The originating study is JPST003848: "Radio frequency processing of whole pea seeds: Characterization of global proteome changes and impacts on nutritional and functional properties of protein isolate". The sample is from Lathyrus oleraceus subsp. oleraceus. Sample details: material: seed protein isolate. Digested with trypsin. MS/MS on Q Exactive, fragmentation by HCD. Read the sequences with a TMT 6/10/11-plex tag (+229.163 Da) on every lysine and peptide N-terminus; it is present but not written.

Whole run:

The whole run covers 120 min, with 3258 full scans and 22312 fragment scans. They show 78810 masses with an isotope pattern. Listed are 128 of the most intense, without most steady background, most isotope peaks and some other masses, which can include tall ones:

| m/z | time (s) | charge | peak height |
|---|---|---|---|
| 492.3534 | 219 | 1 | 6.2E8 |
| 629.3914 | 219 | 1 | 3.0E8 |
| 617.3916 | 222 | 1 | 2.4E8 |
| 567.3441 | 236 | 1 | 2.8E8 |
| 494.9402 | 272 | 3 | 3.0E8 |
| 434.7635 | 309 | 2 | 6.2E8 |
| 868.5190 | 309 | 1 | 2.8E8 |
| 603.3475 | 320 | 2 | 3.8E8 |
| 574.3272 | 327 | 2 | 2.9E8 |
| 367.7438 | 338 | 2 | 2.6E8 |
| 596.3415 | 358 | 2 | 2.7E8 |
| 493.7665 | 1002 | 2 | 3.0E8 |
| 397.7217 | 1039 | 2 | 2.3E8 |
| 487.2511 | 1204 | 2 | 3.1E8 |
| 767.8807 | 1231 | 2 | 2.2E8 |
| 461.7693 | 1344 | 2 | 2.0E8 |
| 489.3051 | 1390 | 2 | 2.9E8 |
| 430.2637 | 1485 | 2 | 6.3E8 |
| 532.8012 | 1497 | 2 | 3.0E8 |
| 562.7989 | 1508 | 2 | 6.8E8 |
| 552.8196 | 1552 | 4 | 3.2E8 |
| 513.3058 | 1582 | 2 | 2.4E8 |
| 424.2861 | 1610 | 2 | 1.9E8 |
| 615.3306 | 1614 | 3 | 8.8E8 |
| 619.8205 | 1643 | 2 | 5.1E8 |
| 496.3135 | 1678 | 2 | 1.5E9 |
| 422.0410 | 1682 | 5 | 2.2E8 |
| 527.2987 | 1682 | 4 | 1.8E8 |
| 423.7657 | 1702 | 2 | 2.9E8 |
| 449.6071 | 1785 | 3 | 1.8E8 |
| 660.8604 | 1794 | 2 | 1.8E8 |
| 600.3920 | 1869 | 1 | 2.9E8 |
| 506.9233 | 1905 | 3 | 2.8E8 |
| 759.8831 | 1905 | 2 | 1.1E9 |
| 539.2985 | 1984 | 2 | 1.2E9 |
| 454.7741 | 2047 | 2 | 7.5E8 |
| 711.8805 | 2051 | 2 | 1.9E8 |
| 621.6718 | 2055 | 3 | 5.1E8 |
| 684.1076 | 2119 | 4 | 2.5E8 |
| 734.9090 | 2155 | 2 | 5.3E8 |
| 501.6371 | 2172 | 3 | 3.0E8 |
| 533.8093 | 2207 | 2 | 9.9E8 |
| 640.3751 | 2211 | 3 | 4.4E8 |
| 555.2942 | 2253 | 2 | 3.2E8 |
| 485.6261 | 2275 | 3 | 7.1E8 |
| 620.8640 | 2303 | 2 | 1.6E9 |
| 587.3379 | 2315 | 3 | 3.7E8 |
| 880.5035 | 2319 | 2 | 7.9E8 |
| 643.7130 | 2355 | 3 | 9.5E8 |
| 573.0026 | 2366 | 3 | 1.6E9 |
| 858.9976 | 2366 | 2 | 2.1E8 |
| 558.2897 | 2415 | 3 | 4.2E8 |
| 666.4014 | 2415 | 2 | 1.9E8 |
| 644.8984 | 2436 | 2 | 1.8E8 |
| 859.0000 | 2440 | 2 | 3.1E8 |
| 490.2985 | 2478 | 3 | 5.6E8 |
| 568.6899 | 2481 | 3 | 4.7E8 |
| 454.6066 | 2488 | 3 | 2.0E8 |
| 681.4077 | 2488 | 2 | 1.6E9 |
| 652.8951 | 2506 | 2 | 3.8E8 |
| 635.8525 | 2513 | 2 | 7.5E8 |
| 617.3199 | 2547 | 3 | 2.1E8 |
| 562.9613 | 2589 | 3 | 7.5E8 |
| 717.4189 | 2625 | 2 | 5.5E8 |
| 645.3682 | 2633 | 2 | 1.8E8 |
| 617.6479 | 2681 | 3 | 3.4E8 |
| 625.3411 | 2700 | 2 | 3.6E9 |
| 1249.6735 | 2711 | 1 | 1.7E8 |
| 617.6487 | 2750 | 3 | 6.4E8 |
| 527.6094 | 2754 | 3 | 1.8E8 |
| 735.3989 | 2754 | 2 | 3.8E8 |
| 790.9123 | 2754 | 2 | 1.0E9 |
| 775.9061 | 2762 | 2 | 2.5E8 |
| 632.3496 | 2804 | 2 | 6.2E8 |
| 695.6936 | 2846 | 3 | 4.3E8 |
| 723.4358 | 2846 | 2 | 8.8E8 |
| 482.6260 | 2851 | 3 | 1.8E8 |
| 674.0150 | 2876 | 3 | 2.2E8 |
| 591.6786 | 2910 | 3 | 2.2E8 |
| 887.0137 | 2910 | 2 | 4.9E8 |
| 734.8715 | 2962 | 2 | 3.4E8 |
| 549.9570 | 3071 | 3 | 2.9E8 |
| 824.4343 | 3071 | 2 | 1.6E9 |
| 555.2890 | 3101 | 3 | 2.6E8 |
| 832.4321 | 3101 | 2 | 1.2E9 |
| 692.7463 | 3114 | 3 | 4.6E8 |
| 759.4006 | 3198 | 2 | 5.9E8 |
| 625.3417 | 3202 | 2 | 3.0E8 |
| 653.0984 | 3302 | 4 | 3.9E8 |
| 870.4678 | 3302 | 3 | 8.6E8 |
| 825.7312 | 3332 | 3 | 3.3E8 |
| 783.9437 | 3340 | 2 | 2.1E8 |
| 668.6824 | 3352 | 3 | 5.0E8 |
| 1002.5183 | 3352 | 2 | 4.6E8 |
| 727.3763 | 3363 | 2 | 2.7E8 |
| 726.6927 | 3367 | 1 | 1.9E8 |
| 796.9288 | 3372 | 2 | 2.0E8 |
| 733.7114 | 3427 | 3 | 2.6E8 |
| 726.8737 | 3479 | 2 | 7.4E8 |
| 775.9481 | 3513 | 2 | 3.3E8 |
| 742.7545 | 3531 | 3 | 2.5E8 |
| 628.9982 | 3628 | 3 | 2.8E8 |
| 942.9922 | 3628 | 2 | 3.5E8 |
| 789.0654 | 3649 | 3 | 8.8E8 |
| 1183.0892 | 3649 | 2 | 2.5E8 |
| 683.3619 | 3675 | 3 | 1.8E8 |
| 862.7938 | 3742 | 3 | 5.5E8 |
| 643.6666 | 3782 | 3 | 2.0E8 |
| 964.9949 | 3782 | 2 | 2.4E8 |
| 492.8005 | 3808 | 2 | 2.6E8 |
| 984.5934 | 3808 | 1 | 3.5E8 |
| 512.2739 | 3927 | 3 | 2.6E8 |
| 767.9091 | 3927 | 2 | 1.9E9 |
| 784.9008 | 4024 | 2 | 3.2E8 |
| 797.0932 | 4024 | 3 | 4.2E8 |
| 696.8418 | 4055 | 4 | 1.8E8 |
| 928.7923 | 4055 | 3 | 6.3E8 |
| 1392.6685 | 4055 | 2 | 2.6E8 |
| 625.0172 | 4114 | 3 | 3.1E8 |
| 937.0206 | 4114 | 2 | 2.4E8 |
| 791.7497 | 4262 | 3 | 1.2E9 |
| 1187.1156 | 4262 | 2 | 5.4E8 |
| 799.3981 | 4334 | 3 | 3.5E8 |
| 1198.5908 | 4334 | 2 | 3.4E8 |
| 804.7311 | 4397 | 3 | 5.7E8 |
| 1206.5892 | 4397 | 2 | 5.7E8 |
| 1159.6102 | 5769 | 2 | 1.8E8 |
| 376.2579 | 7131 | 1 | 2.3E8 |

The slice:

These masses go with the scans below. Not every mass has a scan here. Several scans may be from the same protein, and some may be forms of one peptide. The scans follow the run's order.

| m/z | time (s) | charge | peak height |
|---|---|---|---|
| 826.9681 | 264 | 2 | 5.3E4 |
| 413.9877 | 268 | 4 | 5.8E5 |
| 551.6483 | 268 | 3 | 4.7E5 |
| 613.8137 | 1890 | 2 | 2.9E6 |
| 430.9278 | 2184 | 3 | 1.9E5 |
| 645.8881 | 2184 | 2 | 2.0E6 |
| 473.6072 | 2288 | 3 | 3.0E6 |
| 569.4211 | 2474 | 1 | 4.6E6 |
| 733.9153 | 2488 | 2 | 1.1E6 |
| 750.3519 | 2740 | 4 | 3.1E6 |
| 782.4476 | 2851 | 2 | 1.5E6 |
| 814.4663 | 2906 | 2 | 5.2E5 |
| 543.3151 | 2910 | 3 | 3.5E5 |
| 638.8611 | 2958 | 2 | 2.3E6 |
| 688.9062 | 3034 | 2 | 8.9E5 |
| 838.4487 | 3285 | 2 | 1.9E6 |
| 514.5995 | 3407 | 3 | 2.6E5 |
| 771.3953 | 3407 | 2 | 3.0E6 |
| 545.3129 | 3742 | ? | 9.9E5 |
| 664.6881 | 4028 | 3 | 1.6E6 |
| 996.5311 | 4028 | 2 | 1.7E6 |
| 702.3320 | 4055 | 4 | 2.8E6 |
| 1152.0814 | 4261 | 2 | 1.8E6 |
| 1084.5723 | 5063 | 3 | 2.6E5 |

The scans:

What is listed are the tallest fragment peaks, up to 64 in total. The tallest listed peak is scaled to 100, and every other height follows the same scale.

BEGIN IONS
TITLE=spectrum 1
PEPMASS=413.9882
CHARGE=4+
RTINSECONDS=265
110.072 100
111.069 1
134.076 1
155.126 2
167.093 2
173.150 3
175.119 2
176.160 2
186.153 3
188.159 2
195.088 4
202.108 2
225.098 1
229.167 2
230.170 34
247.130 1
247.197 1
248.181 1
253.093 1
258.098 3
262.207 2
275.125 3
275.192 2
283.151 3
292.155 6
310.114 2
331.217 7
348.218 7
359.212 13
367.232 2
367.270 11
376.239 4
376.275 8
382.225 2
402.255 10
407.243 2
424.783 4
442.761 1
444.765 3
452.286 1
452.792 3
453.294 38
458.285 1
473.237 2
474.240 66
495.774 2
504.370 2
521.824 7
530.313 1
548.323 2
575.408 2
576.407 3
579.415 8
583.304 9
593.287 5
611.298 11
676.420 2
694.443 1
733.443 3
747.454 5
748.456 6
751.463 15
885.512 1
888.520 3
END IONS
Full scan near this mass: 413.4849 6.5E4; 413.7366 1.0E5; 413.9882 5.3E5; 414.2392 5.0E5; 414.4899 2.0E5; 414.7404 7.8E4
Identified fragments:
376.275	y1 +K
367.270	y2++ +K
424.783	y3++ +D
453.294	y4++ +G
521.824	y5++ +H
348.218	y5+++
359.212	b1 +E
474.240	b2 +D
611.298	b3 +H
593.287	b3-H2O
331.217	a1
583.304	a3
167.093	HG-CO internal
195.088	HG internal
225.098	DH-CO internal
247.130	HH-CO internal
253.093	DH internal
275.125	HH internal
310.114	HGD internal
530.313	GDK internal
110.072	immonium H
230.170	intact tag
Best match: EDHHGDKK - 0.99

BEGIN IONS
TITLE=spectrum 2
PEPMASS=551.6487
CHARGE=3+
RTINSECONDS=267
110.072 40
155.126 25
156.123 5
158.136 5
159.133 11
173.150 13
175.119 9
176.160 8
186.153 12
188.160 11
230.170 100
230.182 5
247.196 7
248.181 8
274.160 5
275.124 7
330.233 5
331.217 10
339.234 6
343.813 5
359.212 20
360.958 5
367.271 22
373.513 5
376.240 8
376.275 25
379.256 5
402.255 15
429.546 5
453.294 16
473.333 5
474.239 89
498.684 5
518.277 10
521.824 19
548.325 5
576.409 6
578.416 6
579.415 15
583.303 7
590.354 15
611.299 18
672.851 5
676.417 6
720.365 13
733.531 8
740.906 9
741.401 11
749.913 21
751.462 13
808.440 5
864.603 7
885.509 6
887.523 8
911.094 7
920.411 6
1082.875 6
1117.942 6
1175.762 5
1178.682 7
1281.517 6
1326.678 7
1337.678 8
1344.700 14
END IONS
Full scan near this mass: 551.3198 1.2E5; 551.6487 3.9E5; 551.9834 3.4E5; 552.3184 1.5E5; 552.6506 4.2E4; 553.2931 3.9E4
The same neutral mass as scan 1, at another charge and at about the same time. Recurring here: that scan's b1, b2, b3, y1, y2++, y4++ and y5++.
Identified fragments:
376.275	y1 +K
733.531	y2 +K
367.271	y2++
453.294	y4++ +GD
521.824	y5++ +H
590.354	y6++ +H
359.212	b1 +E
474.239	b2 +D
611.299	b3 +H
920.411	b6 +HGD
331.217	a1
583.303	a3
110.072	immonium H
230.170	intact tag
Best match: EDHHGDKK - 0.99

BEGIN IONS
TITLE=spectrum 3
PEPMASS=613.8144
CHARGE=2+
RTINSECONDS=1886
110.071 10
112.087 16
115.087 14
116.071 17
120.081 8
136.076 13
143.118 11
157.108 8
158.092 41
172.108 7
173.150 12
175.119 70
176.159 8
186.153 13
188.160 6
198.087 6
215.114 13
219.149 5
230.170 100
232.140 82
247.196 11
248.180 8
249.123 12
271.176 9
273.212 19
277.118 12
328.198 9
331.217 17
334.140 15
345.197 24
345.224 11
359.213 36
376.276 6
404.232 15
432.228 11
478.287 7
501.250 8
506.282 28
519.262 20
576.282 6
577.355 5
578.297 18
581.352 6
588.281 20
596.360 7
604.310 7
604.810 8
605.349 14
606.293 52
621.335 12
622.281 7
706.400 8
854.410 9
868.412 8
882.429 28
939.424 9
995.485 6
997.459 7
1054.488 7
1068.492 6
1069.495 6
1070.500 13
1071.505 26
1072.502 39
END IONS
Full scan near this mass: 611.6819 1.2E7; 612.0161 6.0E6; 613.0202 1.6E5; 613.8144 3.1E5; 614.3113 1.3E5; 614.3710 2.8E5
Identified fragments:
175.119	y1 +R
232.140	y2 +G
622.281	y6
868.412	y8 +FV
359.213	b1 +E
506.282	b2 +F
605.349	b3 +V
706.400	b4 +T
995.485	b7 +SSD
157.108	y1-H2O
158.092	y1-NH3
215.114	y2-NH3
331.217	a1
478.287	a2
577.355	a3
604.810	prec-H2O++
112.087	immonium R-NH3
120.081	immonium F
230.170	intact tag
Best match: EFVTSSDGR - 0.99

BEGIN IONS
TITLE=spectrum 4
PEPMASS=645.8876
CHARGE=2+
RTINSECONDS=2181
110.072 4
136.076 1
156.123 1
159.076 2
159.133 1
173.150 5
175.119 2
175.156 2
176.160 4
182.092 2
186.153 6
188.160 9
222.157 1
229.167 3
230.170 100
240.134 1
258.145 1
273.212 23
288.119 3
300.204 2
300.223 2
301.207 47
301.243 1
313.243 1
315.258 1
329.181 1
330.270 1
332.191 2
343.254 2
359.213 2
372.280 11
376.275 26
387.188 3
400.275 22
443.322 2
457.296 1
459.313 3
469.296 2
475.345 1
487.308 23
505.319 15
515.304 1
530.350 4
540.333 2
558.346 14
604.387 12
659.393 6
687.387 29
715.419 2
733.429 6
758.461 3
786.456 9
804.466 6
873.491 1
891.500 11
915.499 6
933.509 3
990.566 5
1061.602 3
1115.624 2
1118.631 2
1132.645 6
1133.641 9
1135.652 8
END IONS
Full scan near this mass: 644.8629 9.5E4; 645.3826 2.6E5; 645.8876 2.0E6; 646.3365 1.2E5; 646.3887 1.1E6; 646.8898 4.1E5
Identified fragments:
376.275	y1 +K
505.319	y2 +E
604.387	y3 +V
733.429	y4 +E
804.466	y5 +A
891.500	y6 +S
990.566	y7 +V
301.207	b1 +A
400.275	b2 +V
487.308	b3 +S
558.346	b4 +A
687.387	b5 +E
786.456	b6 +V
915.499	b7 +E
715.419	y4-H2O
873.491	y6-H2O
469.296	b3-H2O
540.333	b4-H2O
273.212	a1
372.280	a2
459.313	a3
530.350	a4
659.393	a5
758.461	a6
159.076	SA internal
240.134	VSA-H2O internal
258.145	VSA internal
288.119	SAE internal
387.188	VSAE internal
230.170	intact tag
Best match: AVSAEVEK - 0.99

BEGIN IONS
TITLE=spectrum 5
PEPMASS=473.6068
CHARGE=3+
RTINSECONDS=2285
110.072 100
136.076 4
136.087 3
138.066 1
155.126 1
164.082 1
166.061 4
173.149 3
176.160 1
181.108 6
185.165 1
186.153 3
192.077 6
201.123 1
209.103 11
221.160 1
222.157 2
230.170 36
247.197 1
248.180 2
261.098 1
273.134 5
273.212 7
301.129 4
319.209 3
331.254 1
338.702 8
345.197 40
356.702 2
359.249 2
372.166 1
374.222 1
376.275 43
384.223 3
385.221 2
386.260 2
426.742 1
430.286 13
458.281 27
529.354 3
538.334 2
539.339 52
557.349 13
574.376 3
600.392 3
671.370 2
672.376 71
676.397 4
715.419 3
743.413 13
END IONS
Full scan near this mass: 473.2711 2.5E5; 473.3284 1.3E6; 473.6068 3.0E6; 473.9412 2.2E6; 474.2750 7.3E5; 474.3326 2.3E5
Identified fragments:
376.275	y1 +K
539.339	y2 +Y
676.397	y3 +H
338.702	y3++
374.222	y4++ +A
345.197	b1 +D
458.281	b2 +I
557.349	b3 +V
672.376	b4 +D
743.413	b5 +A
359.249	y1-NH3
430.286	a2
529.354	a3
715.419	a5
181.108	AH-CO internal
209.103	AH internal
273.134	HY-CO internal
301.129	HY internal
372.166	AHY internal
110.072	immonium H
136.076	immonium Y
230.170	intact tag
Best match: DIVDAHYK - 0.99

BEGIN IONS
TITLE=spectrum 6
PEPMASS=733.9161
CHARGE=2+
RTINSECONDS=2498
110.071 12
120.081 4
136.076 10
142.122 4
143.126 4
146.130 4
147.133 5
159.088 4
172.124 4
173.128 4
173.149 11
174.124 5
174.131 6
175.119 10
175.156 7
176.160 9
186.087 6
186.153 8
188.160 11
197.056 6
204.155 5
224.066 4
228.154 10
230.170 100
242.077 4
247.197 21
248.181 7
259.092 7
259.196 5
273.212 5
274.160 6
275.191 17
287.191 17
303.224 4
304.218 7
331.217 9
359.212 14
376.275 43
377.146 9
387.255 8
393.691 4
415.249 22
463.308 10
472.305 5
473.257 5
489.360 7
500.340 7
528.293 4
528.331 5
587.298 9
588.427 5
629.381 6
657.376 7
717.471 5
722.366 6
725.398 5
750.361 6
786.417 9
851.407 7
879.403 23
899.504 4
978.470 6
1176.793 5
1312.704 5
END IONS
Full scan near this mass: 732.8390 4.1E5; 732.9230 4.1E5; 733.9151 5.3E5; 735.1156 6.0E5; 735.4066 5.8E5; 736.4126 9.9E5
Identified fragments:
376.275	y1 +K
489.360	y2 +I
588.427	y3 +V
717.471	y4 +E
359.212	b1 +E
473.257	b2 +N
587.298	b4 +GG
750.361	b5 +Y
879.403	b6 +E
978.470	b7 +V
331.217	a1
722.366	a5
851.407	a6
725.398	prec-NH3++
136.076	immonium Y
230.170	intact tag
Best match: ENGGYEVIK - 0.99

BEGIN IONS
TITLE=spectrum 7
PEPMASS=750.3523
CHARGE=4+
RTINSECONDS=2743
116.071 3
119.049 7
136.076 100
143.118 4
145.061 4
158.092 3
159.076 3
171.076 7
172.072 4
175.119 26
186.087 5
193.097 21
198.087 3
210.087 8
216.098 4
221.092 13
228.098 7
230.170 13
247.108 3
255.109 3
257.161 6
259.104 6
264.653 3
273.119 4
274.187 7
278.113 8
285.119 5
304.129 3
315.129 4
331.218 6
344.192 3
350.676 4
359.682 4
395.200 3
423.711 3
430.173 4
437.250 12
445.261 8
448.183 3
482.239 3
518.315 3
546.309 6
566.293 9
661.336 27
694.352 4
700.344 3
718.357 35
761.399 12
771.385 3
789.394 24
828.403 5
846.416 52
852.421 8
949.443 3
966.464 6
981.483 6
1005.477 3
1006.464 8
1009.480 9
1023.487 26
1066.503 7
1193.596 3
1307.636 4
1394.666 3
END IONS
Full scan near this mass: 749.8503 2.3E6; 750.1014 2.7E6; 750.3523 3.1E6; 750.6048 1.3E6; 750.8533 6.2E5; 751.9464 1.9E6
Identified fragments:
175.119	y1 +R
274.187	y2 +V
437.250	y3 +Y
566.293	y4 +E
694.352	y5 +Q
852.421	y7 +TG
966.464	y8 +N
1023.487	y9 +G
1193.596	y11 +GI
1307.636	y13 +GG
1394.666	y14 +S
331.218	b1 +T
445.261	b2 +N
546.309	b3 +T
661.336	b4 +D
718.357	b5 +G
789.394	b6 +A
846.416	b7 +G
1009.480	b8 +Y
1066.503	b9 +G
158.092	y1-NH3
257.161	y2-NH3
949.443	y8-NH3
1005.477	y9-H2O
1006.464	y9-NH3
700.344	b5-H2O
771.385	b6-H2O
828.403	b7-H2O
518.315	a3
761.399	a6
981.483	a8
145.061	GS internal
159.076	TG internal
172.072	GN internal
186.087	GQ internal
193.097	GY-CO internal
198.087	NT-H2O internal
216.098	NT internal
221.092	GY internal
255.109	GNT-H2O internal
259.104	SGGG internal
273.119	GNT internal
278.113	GYG internal
315.129	GQE internal
136.076	immonium Y
230.170	intact tag
Best match: TNTDGAGYGSTGYGASGGGIGNTGQEYVR via the M+2 peak - 0.99

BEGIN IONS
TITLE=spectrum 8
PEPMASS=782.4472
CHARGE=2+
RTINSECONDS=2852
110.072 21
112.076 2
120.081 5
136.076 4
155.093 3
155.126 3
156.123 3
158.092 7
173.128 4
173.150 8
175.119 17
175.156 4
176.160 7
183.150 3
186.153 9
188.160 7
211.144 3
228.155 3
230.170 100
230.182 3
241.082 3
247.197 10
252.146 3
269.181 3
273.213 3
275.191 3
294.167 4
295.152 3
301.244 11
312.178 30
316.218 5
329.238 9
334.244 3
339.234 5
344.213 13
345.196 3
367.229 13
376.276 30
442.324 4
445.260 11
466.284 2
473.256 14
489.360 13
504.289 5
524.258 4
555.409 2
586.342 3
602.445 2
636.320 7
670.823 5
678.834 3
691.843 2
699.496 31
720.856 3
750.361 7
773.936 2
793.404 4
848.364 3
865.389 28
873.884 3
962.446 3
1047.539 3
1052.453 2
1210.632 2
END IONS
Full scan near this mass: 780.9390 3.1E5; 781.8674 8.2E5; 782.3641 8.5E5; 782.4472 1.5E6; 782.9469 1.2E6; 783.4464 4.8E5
Identified fragments:
376.276	y1 +K
489.360	y2 +L
602.445	y3 +I
699.496	y4 +P
344.213	b1 +N
473.256	b2 +E
636.320	b3 +Y
750.361	b4 +N
865.389	b5 +D
962.446	b6 +P
848.364	b5-NH3
316.218	a1
445.260	a2
773.936	prec-NH3++
136.076	immonium Y
230.170	intact tag
Best match: NEYNDPILK - 0.99

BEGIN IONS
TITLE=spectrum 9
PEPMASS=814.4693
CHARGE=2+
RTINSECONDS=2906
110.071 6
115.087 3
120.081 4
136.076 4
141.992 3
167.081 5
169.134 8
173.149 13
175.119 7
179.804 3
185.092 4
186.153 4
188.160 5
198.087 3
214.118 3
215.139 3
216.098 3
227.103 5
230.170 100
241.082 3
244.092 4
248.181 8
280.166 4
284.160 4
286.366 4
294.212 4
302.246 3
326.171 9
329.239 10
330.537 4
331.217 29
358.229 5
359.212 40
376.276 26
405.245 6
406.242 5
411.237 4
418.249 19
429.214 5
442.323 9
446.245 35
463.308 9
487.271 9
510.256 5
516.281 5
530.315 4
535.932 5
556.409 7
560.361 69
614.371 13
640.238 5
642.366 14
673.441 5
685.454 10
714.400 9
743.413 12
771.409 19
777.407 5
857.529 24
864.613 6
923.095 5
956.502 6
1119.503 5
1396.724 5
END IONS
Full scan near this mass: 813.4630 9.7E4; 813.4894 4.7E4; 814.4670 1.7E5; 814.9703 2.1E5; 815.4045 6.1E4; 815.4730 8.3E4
Identified fragments:
376.276	y1 +K
463.308	y2 +S
560.361	y3 +P
673.441	y4 +L
857.529	y6 +PS
359.212	b1 +E
446.245	b2 +S
642.366	b4 +PV
771.409	b5 +E
331.217	a1
418.249	a2
614.371	a4
743.413	a5
167.081	SP-H2O internal
185.092	SP internal
227.103	EP internal
284.160	SPV internal
326.171	PVE internal
510.256	PVEPS internal
230.170	intact tag
Best match: ESPVEPSLPSK - 0.99

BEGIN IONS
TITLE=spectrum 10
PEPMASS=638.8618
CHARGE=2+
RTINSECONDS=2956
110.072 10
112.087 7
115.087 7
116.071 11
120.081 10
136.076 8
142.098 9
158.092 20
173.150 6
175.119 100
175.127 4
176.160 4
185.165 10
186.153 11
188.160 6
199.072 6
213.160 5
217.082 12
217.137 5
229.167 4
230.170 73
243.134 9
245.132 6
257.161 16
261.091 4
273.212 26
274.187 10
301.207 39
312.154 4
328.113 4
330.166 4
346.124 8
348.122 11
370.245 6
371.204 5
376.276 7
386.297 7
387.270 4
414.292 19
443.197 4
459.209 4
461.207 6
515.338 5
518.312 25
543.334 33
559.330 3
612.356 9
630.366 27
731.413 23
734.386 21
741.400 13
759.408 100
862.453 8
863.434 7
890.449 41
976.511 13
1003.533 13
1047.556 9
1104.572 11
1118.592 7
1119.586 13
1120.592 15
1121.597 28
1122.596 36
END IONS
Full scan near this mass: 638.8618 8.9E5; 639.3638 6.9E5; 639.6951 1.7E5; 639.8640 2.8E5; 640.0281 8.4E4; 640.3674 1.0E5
Identified fragments:
175.119	y1 +R
274.187	y2 +V
387.270	y3 +L
518.312	y4 +M
734.386	y6 +SE
863.434	y7 +E
976.511	y8 +L
301.207	b1 +A
414.292	b2 +L
543.334	b3 +E
630.366	b4 +S
759.408	b5 +E
890.449	b6 +M
1003.533	b7 +L
158.092	y1-NH3
257.161	y2-NH3
370.245	y3-NH3
612.356	b4-H2O
741.400	b5-H2O
273.212	a1
386.297	a2
515.338	a3
731.413	a5
862.453	a6
185.165	LV-CO internal
199.072	ES-H2O internal
213.160	LV internal
217.082	ES internal
217.137	ML-CO internal
243.134	LE internal
245.132	ML internal
261.091	EM internal
312.154	LES-H2O internal
328.113	ESE-H2O internal
330.166	LES internal
346.124	ESE internal
348.122	SEM internal
459.209	LESE internal
461.207	SEML internal
112.087	immonium R-NH3
230.170	intact tag
Best match: ALESEMLVR - 0.99

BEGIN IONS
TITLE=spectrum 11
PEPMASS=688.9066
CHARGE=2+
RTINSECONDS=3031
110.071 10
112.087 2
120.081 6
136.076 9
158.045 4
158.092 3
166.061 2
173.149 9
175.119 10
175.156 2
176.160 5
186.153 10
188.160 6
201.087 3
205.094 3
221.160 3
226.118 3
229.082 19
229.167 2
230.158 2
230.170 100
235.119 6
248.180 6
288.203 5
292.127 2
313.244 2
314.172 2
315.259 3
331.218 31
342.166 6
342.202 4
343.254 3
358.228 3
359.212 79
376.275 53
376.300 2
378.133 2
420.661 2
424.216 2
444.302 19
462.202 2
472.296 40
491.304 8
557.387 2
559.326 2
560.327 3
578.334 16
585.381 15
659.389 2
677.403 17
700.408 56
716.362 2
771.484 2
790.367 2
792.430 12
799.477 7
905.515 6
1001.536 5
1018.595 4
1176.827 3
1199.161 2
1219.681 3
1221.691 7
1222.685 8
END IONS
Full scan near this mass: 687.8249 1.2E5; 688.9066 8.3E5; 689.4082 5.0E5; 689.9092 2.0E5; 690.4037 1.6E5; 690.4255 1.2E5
Identified fragments:
376.275	y1 +K
491.304	y2 +D
578.334	y3 +S
677.403	y4 +V
792.430	y5 +D
905.515	y6 +I
1018.595	y7 +I
359.212	b1 +E
472.296	b2 +I
585.381	b3 +I
700.408	b4 +D
799.477	b5 +V
1001.536	b7 +SD
560.327	y3-H2O
659.389	y4-H2O
331.218	a1
444.302	a2
557.387	a3
771.484	a5
342.202	IID internal
230.170	intact tag
Best match: EIIDVSDK - 0.99

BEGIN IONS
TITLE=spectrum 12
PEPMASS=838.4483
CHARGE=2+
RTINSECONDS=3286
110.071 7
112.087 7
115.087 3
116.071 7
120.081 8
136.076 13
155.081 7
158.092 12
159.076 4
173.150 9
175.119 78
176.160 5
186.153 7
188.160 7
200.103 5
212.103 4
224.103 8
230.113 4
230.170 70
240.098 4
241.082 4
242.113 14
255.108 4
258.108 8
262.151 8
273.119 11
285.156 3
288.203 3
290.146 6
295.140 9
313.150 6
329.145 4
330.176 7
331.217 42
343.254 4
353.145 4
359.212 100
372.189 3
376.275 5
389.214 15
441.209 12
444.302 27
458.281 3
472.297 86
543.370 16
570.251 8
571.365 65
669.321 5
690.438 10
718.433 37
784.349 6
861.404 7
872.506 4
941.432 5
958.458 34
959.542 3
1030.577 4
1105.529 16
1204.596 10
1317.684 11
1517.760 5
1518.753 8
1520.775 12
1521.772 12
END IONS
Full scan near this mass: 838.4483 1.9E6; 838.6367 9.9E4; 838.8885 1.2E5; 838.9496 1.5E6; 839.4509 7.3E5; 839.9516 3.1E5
Identified fragments:
175.119	y1 +R
290.146	y2 +D
389.214	y3 +V
861.404	y8
958.458	y9 +P
1105.529	y10 +F
458.281	b2 +DL
571.365	b3 +L
718.433	b4 +F
872.506	b6 +PG
959.542	b7 +S
1030.577	b8 +A
158.092	y1-NH3
273.119	y2-NH3
372.189	y3-NH3
941.432	y9-NH3
543.370	a3
690.438	a4
224.103	PGS-H2O internal
242.113	PGS internal
313.150	PGSA internal
329.145	AQE internal
441.209	PGSAQ internal
570.251	PGSAQE internal
112.087	immonium R-NH3
120.081	immonium F
230.170	intact tag
Best match: DLLFPGSAQEVDR - 0.75

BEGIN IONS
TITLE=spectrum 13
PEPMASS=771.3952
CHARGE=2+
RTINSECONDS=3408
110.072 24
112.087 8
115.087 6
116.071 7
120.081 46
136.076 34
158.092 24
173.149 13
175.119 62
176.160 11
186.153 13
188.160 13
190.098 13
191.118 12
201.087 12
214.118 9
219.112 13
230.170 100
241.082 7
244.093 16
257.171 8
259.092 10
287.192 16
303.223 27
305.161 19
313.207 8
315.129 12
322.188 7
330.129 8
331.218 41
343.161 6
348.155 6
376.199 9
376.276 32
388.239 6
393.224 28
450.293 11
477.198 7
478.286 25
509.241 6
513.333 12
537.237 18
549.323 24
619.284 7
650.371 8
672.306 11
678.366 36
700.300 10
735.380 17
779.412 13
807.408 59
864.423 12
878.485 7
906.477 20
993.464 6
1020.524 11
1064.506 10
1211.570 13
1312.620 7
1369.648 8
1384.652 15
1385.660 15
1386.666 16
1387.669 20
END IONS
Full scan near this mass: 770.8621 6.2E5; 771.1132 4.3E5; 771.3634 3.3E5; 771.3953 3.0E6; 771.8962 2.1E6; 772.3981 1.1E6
Identified fragments:
175.119	y1 +R
322.188	y2 +F
393.224	y3 +A
735.380	y6 +VNE
864.423	y7 +E
993.464	y8 +E
1064.506	y9 +A
1211.570	y10 +F
331.218	b1 +T
478.286	b2 +F
549.323	b3 +A
678.366	b4 +E
807.408	b5 +E
906.477	b6 +V
1020.524	b7 +N
158.092	y1-NH3
305.161	y2-NH3
376.199	y3-NH3
619.284	y5-NH3
303.223	a1
450.293	a2
650.371	a4
779.412	a5
878.485	a6
191.118	FA-CO internal
201.087	AE internal
214.118	VN internal
219.112	FA internal
241.082	EE-H2O internal
244.093	NE internal
259.092	EE internal
315.129	NEA internal
330.129	AEE internal
343.161	EVN internal
348.155	FAE internal
477.198	FAEE internal
112.087	immonium R-NH3
120.081	immonium F
230.170	intact tag
Best match: TFAEEVNEAFR - 0.99

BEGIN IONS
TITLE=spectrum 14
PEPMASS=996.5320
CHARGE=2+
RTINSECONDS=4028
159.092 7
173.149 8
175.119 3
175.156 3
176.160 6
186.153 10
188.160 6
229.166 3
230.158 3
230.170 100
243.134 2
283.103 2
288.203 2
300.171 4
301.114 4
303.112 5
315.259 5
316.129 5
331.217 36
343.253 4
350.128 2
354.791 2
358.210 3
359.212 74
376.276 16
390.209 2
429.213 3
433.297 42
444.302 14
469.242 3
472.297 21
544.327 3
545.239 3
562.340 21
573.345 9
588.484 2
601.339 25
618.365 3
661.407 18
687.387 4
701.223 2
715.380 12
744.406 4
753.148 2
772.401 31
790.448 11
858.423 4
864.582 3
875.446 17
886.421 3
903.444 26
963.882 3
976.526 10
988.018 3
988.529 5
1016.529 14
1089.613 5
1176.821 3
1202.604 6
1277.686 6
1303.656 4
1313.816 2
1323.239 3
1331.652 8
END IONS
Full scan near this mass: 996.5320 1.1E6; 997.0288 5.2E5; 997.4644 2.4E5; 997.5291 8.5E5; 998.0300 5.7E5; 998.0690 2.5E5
Identified fragments:
376.276	y1 +K
433.297	y2 +G
562.340	y3 +E
661.407	y4 +V
790.448	y5 +E
976.526	y6 +W
1089.613	y7 +L
1277.686	y9 +GM
359.212	b1 +E
472.297	b2 +I
601.339	b3 +E
715.380	b4 +N
772.401	b5 +G
903.444	b6 +M
1016.529	b7 +L
1202.604	b8 +W
1331.652	b9 +E
544.327	y3-H2O
886.421	b6-NH3
331.217	a1
444.302	a2
573.345	a3
687.387	a4
744.406	a5
875.446	a6
988.529	a7
1303.656	a9
988.018	prec-NH3++
243.134	IE internal
283.103	ENG-H2O internal
300.171	LW internal
301.114	ENG internal
303.112	NGM internal
316.129	WE internal
429.213	LWE internal
159.092	immonium W
230.170	intact tag
Best match: EIENGMLWEVEGK - 0.99

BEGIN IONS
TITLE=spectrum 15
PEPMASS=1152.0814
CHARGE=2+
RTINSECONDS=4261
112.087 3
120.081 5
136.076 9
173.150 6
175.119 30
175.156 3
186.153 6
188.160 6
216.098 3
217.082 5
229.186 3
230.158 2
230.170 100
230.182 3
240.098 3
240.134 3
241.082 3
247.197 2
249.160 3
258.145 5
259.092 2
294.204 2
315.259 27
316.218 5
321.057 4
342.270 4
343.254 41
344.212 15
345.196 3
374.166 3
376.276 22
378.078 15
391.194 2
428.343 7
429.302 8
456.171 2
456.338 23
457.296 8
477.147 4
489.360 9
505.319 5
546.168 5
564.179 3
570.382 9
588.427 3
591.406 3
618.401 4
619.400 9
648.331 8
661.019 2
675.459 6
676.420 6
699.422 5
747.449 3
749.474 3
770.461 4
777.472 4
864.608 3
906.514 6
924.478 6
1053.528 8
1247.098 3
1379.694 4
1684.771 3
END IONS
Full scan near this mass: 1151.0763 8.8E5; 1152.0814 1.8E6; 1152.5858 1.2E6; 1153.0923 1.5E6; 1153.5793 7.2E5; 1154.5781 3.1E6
Identified fragments:
175.119	y1 +R
391.194	y3 +TD
648.331	y6 +GSL
924.478	y8 +YI
1053.528	y9 +E
1684.771	y15
343.254	b1 +L
456.338	b2 +L
619.400	b3 +Y
676.420	b4 +G
777.472	b5 +T
906.514	b6 +E
1379.694	b10
374.166	y3-NH3
315.259	a1
428.343	a2
591.406	a3
749.474	a5
240.134	IGS-H2O internal
258.145	IGS internal
112.087	immonium R-NH3
136.076	immonium Y
230.170	intact tag
Best match: LLYGTEQTDEYIGSLTDR - 0.99

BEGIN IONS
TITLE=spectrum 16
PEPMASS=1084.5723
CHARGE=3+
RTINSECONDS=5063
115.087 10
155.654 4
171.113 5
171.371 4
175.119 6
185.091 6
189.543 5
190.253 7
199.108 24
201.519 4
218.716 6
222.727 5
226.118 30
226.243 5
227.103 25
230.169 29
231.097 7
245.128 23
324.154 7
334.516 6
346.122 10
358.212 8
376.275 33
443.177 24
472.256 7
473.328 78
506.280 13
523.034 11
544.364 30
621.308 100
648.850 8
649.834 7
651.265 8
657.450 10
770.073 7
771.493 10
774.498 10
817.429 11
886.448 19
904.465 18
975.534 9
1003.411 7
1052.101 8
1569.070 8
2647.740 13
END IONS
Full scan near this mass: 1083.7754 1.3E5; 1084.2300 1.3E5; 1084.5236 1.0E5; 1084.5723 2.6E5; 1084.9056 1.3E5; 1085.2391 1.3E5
Identified fragments:
376.275	y1 +K
473.328	y2 +P
544.364	y3 +A
657.450	y4 +I
771.493	y5 +N
506.280	b2 +FE
621.308	b3 +D
817.429	b5 +PV
904.465	b6 +S
886.448	b6-H2O
171.113	PT-CO internal
199.108	PT internal
226.118	PQ internal
227.103	PE internal
231.097	TE internal
245.128	PF internal
324.154	PEP internal
346.122	TED internal
358.212	PFL internal
443.177	PTED internal
472.256	PFLN internal
230.169	intact tag
Best match: FEDPVSVPEPEPQPTEDPFLNIAPK via the M+1 peak - 0.90

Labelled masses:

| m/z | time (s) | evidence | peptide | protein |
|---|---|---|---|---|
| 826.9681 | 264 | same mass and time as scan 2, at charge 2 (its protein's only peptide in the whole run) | EDHHGDKK | DHN1 (rests on one peptide) |
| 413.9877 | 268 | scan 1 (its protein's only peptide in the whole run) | EDHHGDKK | DHN1 (rests on one peptide) |
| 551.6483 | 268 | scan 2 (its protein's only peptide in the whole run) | EDHHGDKK | DHN1 (rests on one peptide) |
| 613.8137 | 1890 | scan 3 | EFVTSSDGR | Long chain acyl-CoA synthetase 8 (A0A9D4WRR2) |
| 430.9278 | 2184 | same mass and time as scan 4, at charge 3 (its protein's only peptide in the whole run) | AVSAEVEK | 60S ribosomal protein L12 (A0A9D5BEX2) (rests on one peptide) |
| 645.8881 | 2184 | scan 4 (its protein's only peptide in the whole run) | AVSAEVEK | 60S ribosomal protein L12 (A0A9D5BEX2) (rests on one peptide) |
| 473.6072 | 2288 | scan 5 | DIVDAHYK | GS3A (or a close relative) |
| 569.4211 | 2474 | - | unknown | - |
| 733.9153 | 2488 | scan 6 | ENGGYEVIK | GS3A (or a close relative) |
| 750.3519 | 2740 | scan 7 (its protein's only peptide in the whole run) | TNTDGAGYGSTGYGASGGGIGNTGQEYVR via the M+2 peak | DHN1 (rests on one peptide) |
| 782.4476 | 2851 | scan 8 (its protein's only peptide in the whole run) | NEYNDPILK | Eukaryotic translation initiation factor 3 subunit K (A0A9D4XAY7) (rests on one peptide) |
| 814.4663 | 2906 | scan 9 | ESPVEPSLPSK | Long chain acyl-CoA synthetase 8 (A0A9D4WRR2) |
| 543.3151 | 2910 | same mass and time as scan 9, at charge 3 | ESPVEPSLPSK | Long chain acyl-CoA synthetase 8 (A0A9D4WRR2) |
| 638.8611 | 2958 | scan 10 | ALESEMLVR | SUS2 |
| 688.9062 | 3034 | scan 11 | EIIDVSDK | eIF4Eiso |
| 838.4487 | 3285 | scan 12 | DLLFPGSAQEVDR (uncertain) | - |
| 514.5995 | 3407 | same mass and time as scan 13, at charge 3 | TFAEEVNEAFR | GAPA |
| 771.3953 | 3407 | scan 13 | TFAEEVNEAFR | GAPA |
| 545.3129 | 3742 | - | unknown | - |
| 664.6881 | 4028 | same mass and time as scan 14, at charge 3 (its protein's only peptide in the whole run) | EIENGMLWEVEGK | TCTP (rests on one peptide) |
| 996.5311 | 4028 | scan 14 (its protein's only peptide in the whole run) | EIENGMLWEVEGK | TCTP (rests on one peptide) |
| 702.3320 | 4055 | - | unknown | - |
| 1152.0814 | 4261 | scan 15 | LLYGTEQTDEYIGSLTDR | SUS2 |
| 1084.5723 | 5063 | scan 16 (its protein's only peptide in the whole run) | FEDPVSVPEPEPQPTEDPFLNIAPK via the M+1 peak | Coiled-coil domain-containing protein 12 (A0A9D4W3X2) (rests on one peptide) |

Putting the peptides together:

- Scans 1, 2 and 7: 2 peptides of Dehydrin DHN1 (DHN1, P28639). These scans cover residues 114-121 and 139-167 of its 197 residues.
- Scans 3 and 9: 2 peptides of Long chain acyl-CoA synthetase 8 (KIW84_053074, A0A9D4WRR2). These scans cover residues 116-124 and 269-279 of its 726 residues.
- Scans 5 and 6: 2 peptides of Glutamine synthetase root isozyme A (GS3A, P07694). These scans cover residues 170-177 and 259-267 of its 357 residues. Each could also come from a close relative.
- Scans 10 and 15: 2 peptides of Sucrose synthase 2 (SUS2, O24301). These scans cover residues 315-323 and 554-571 of its 809 residues.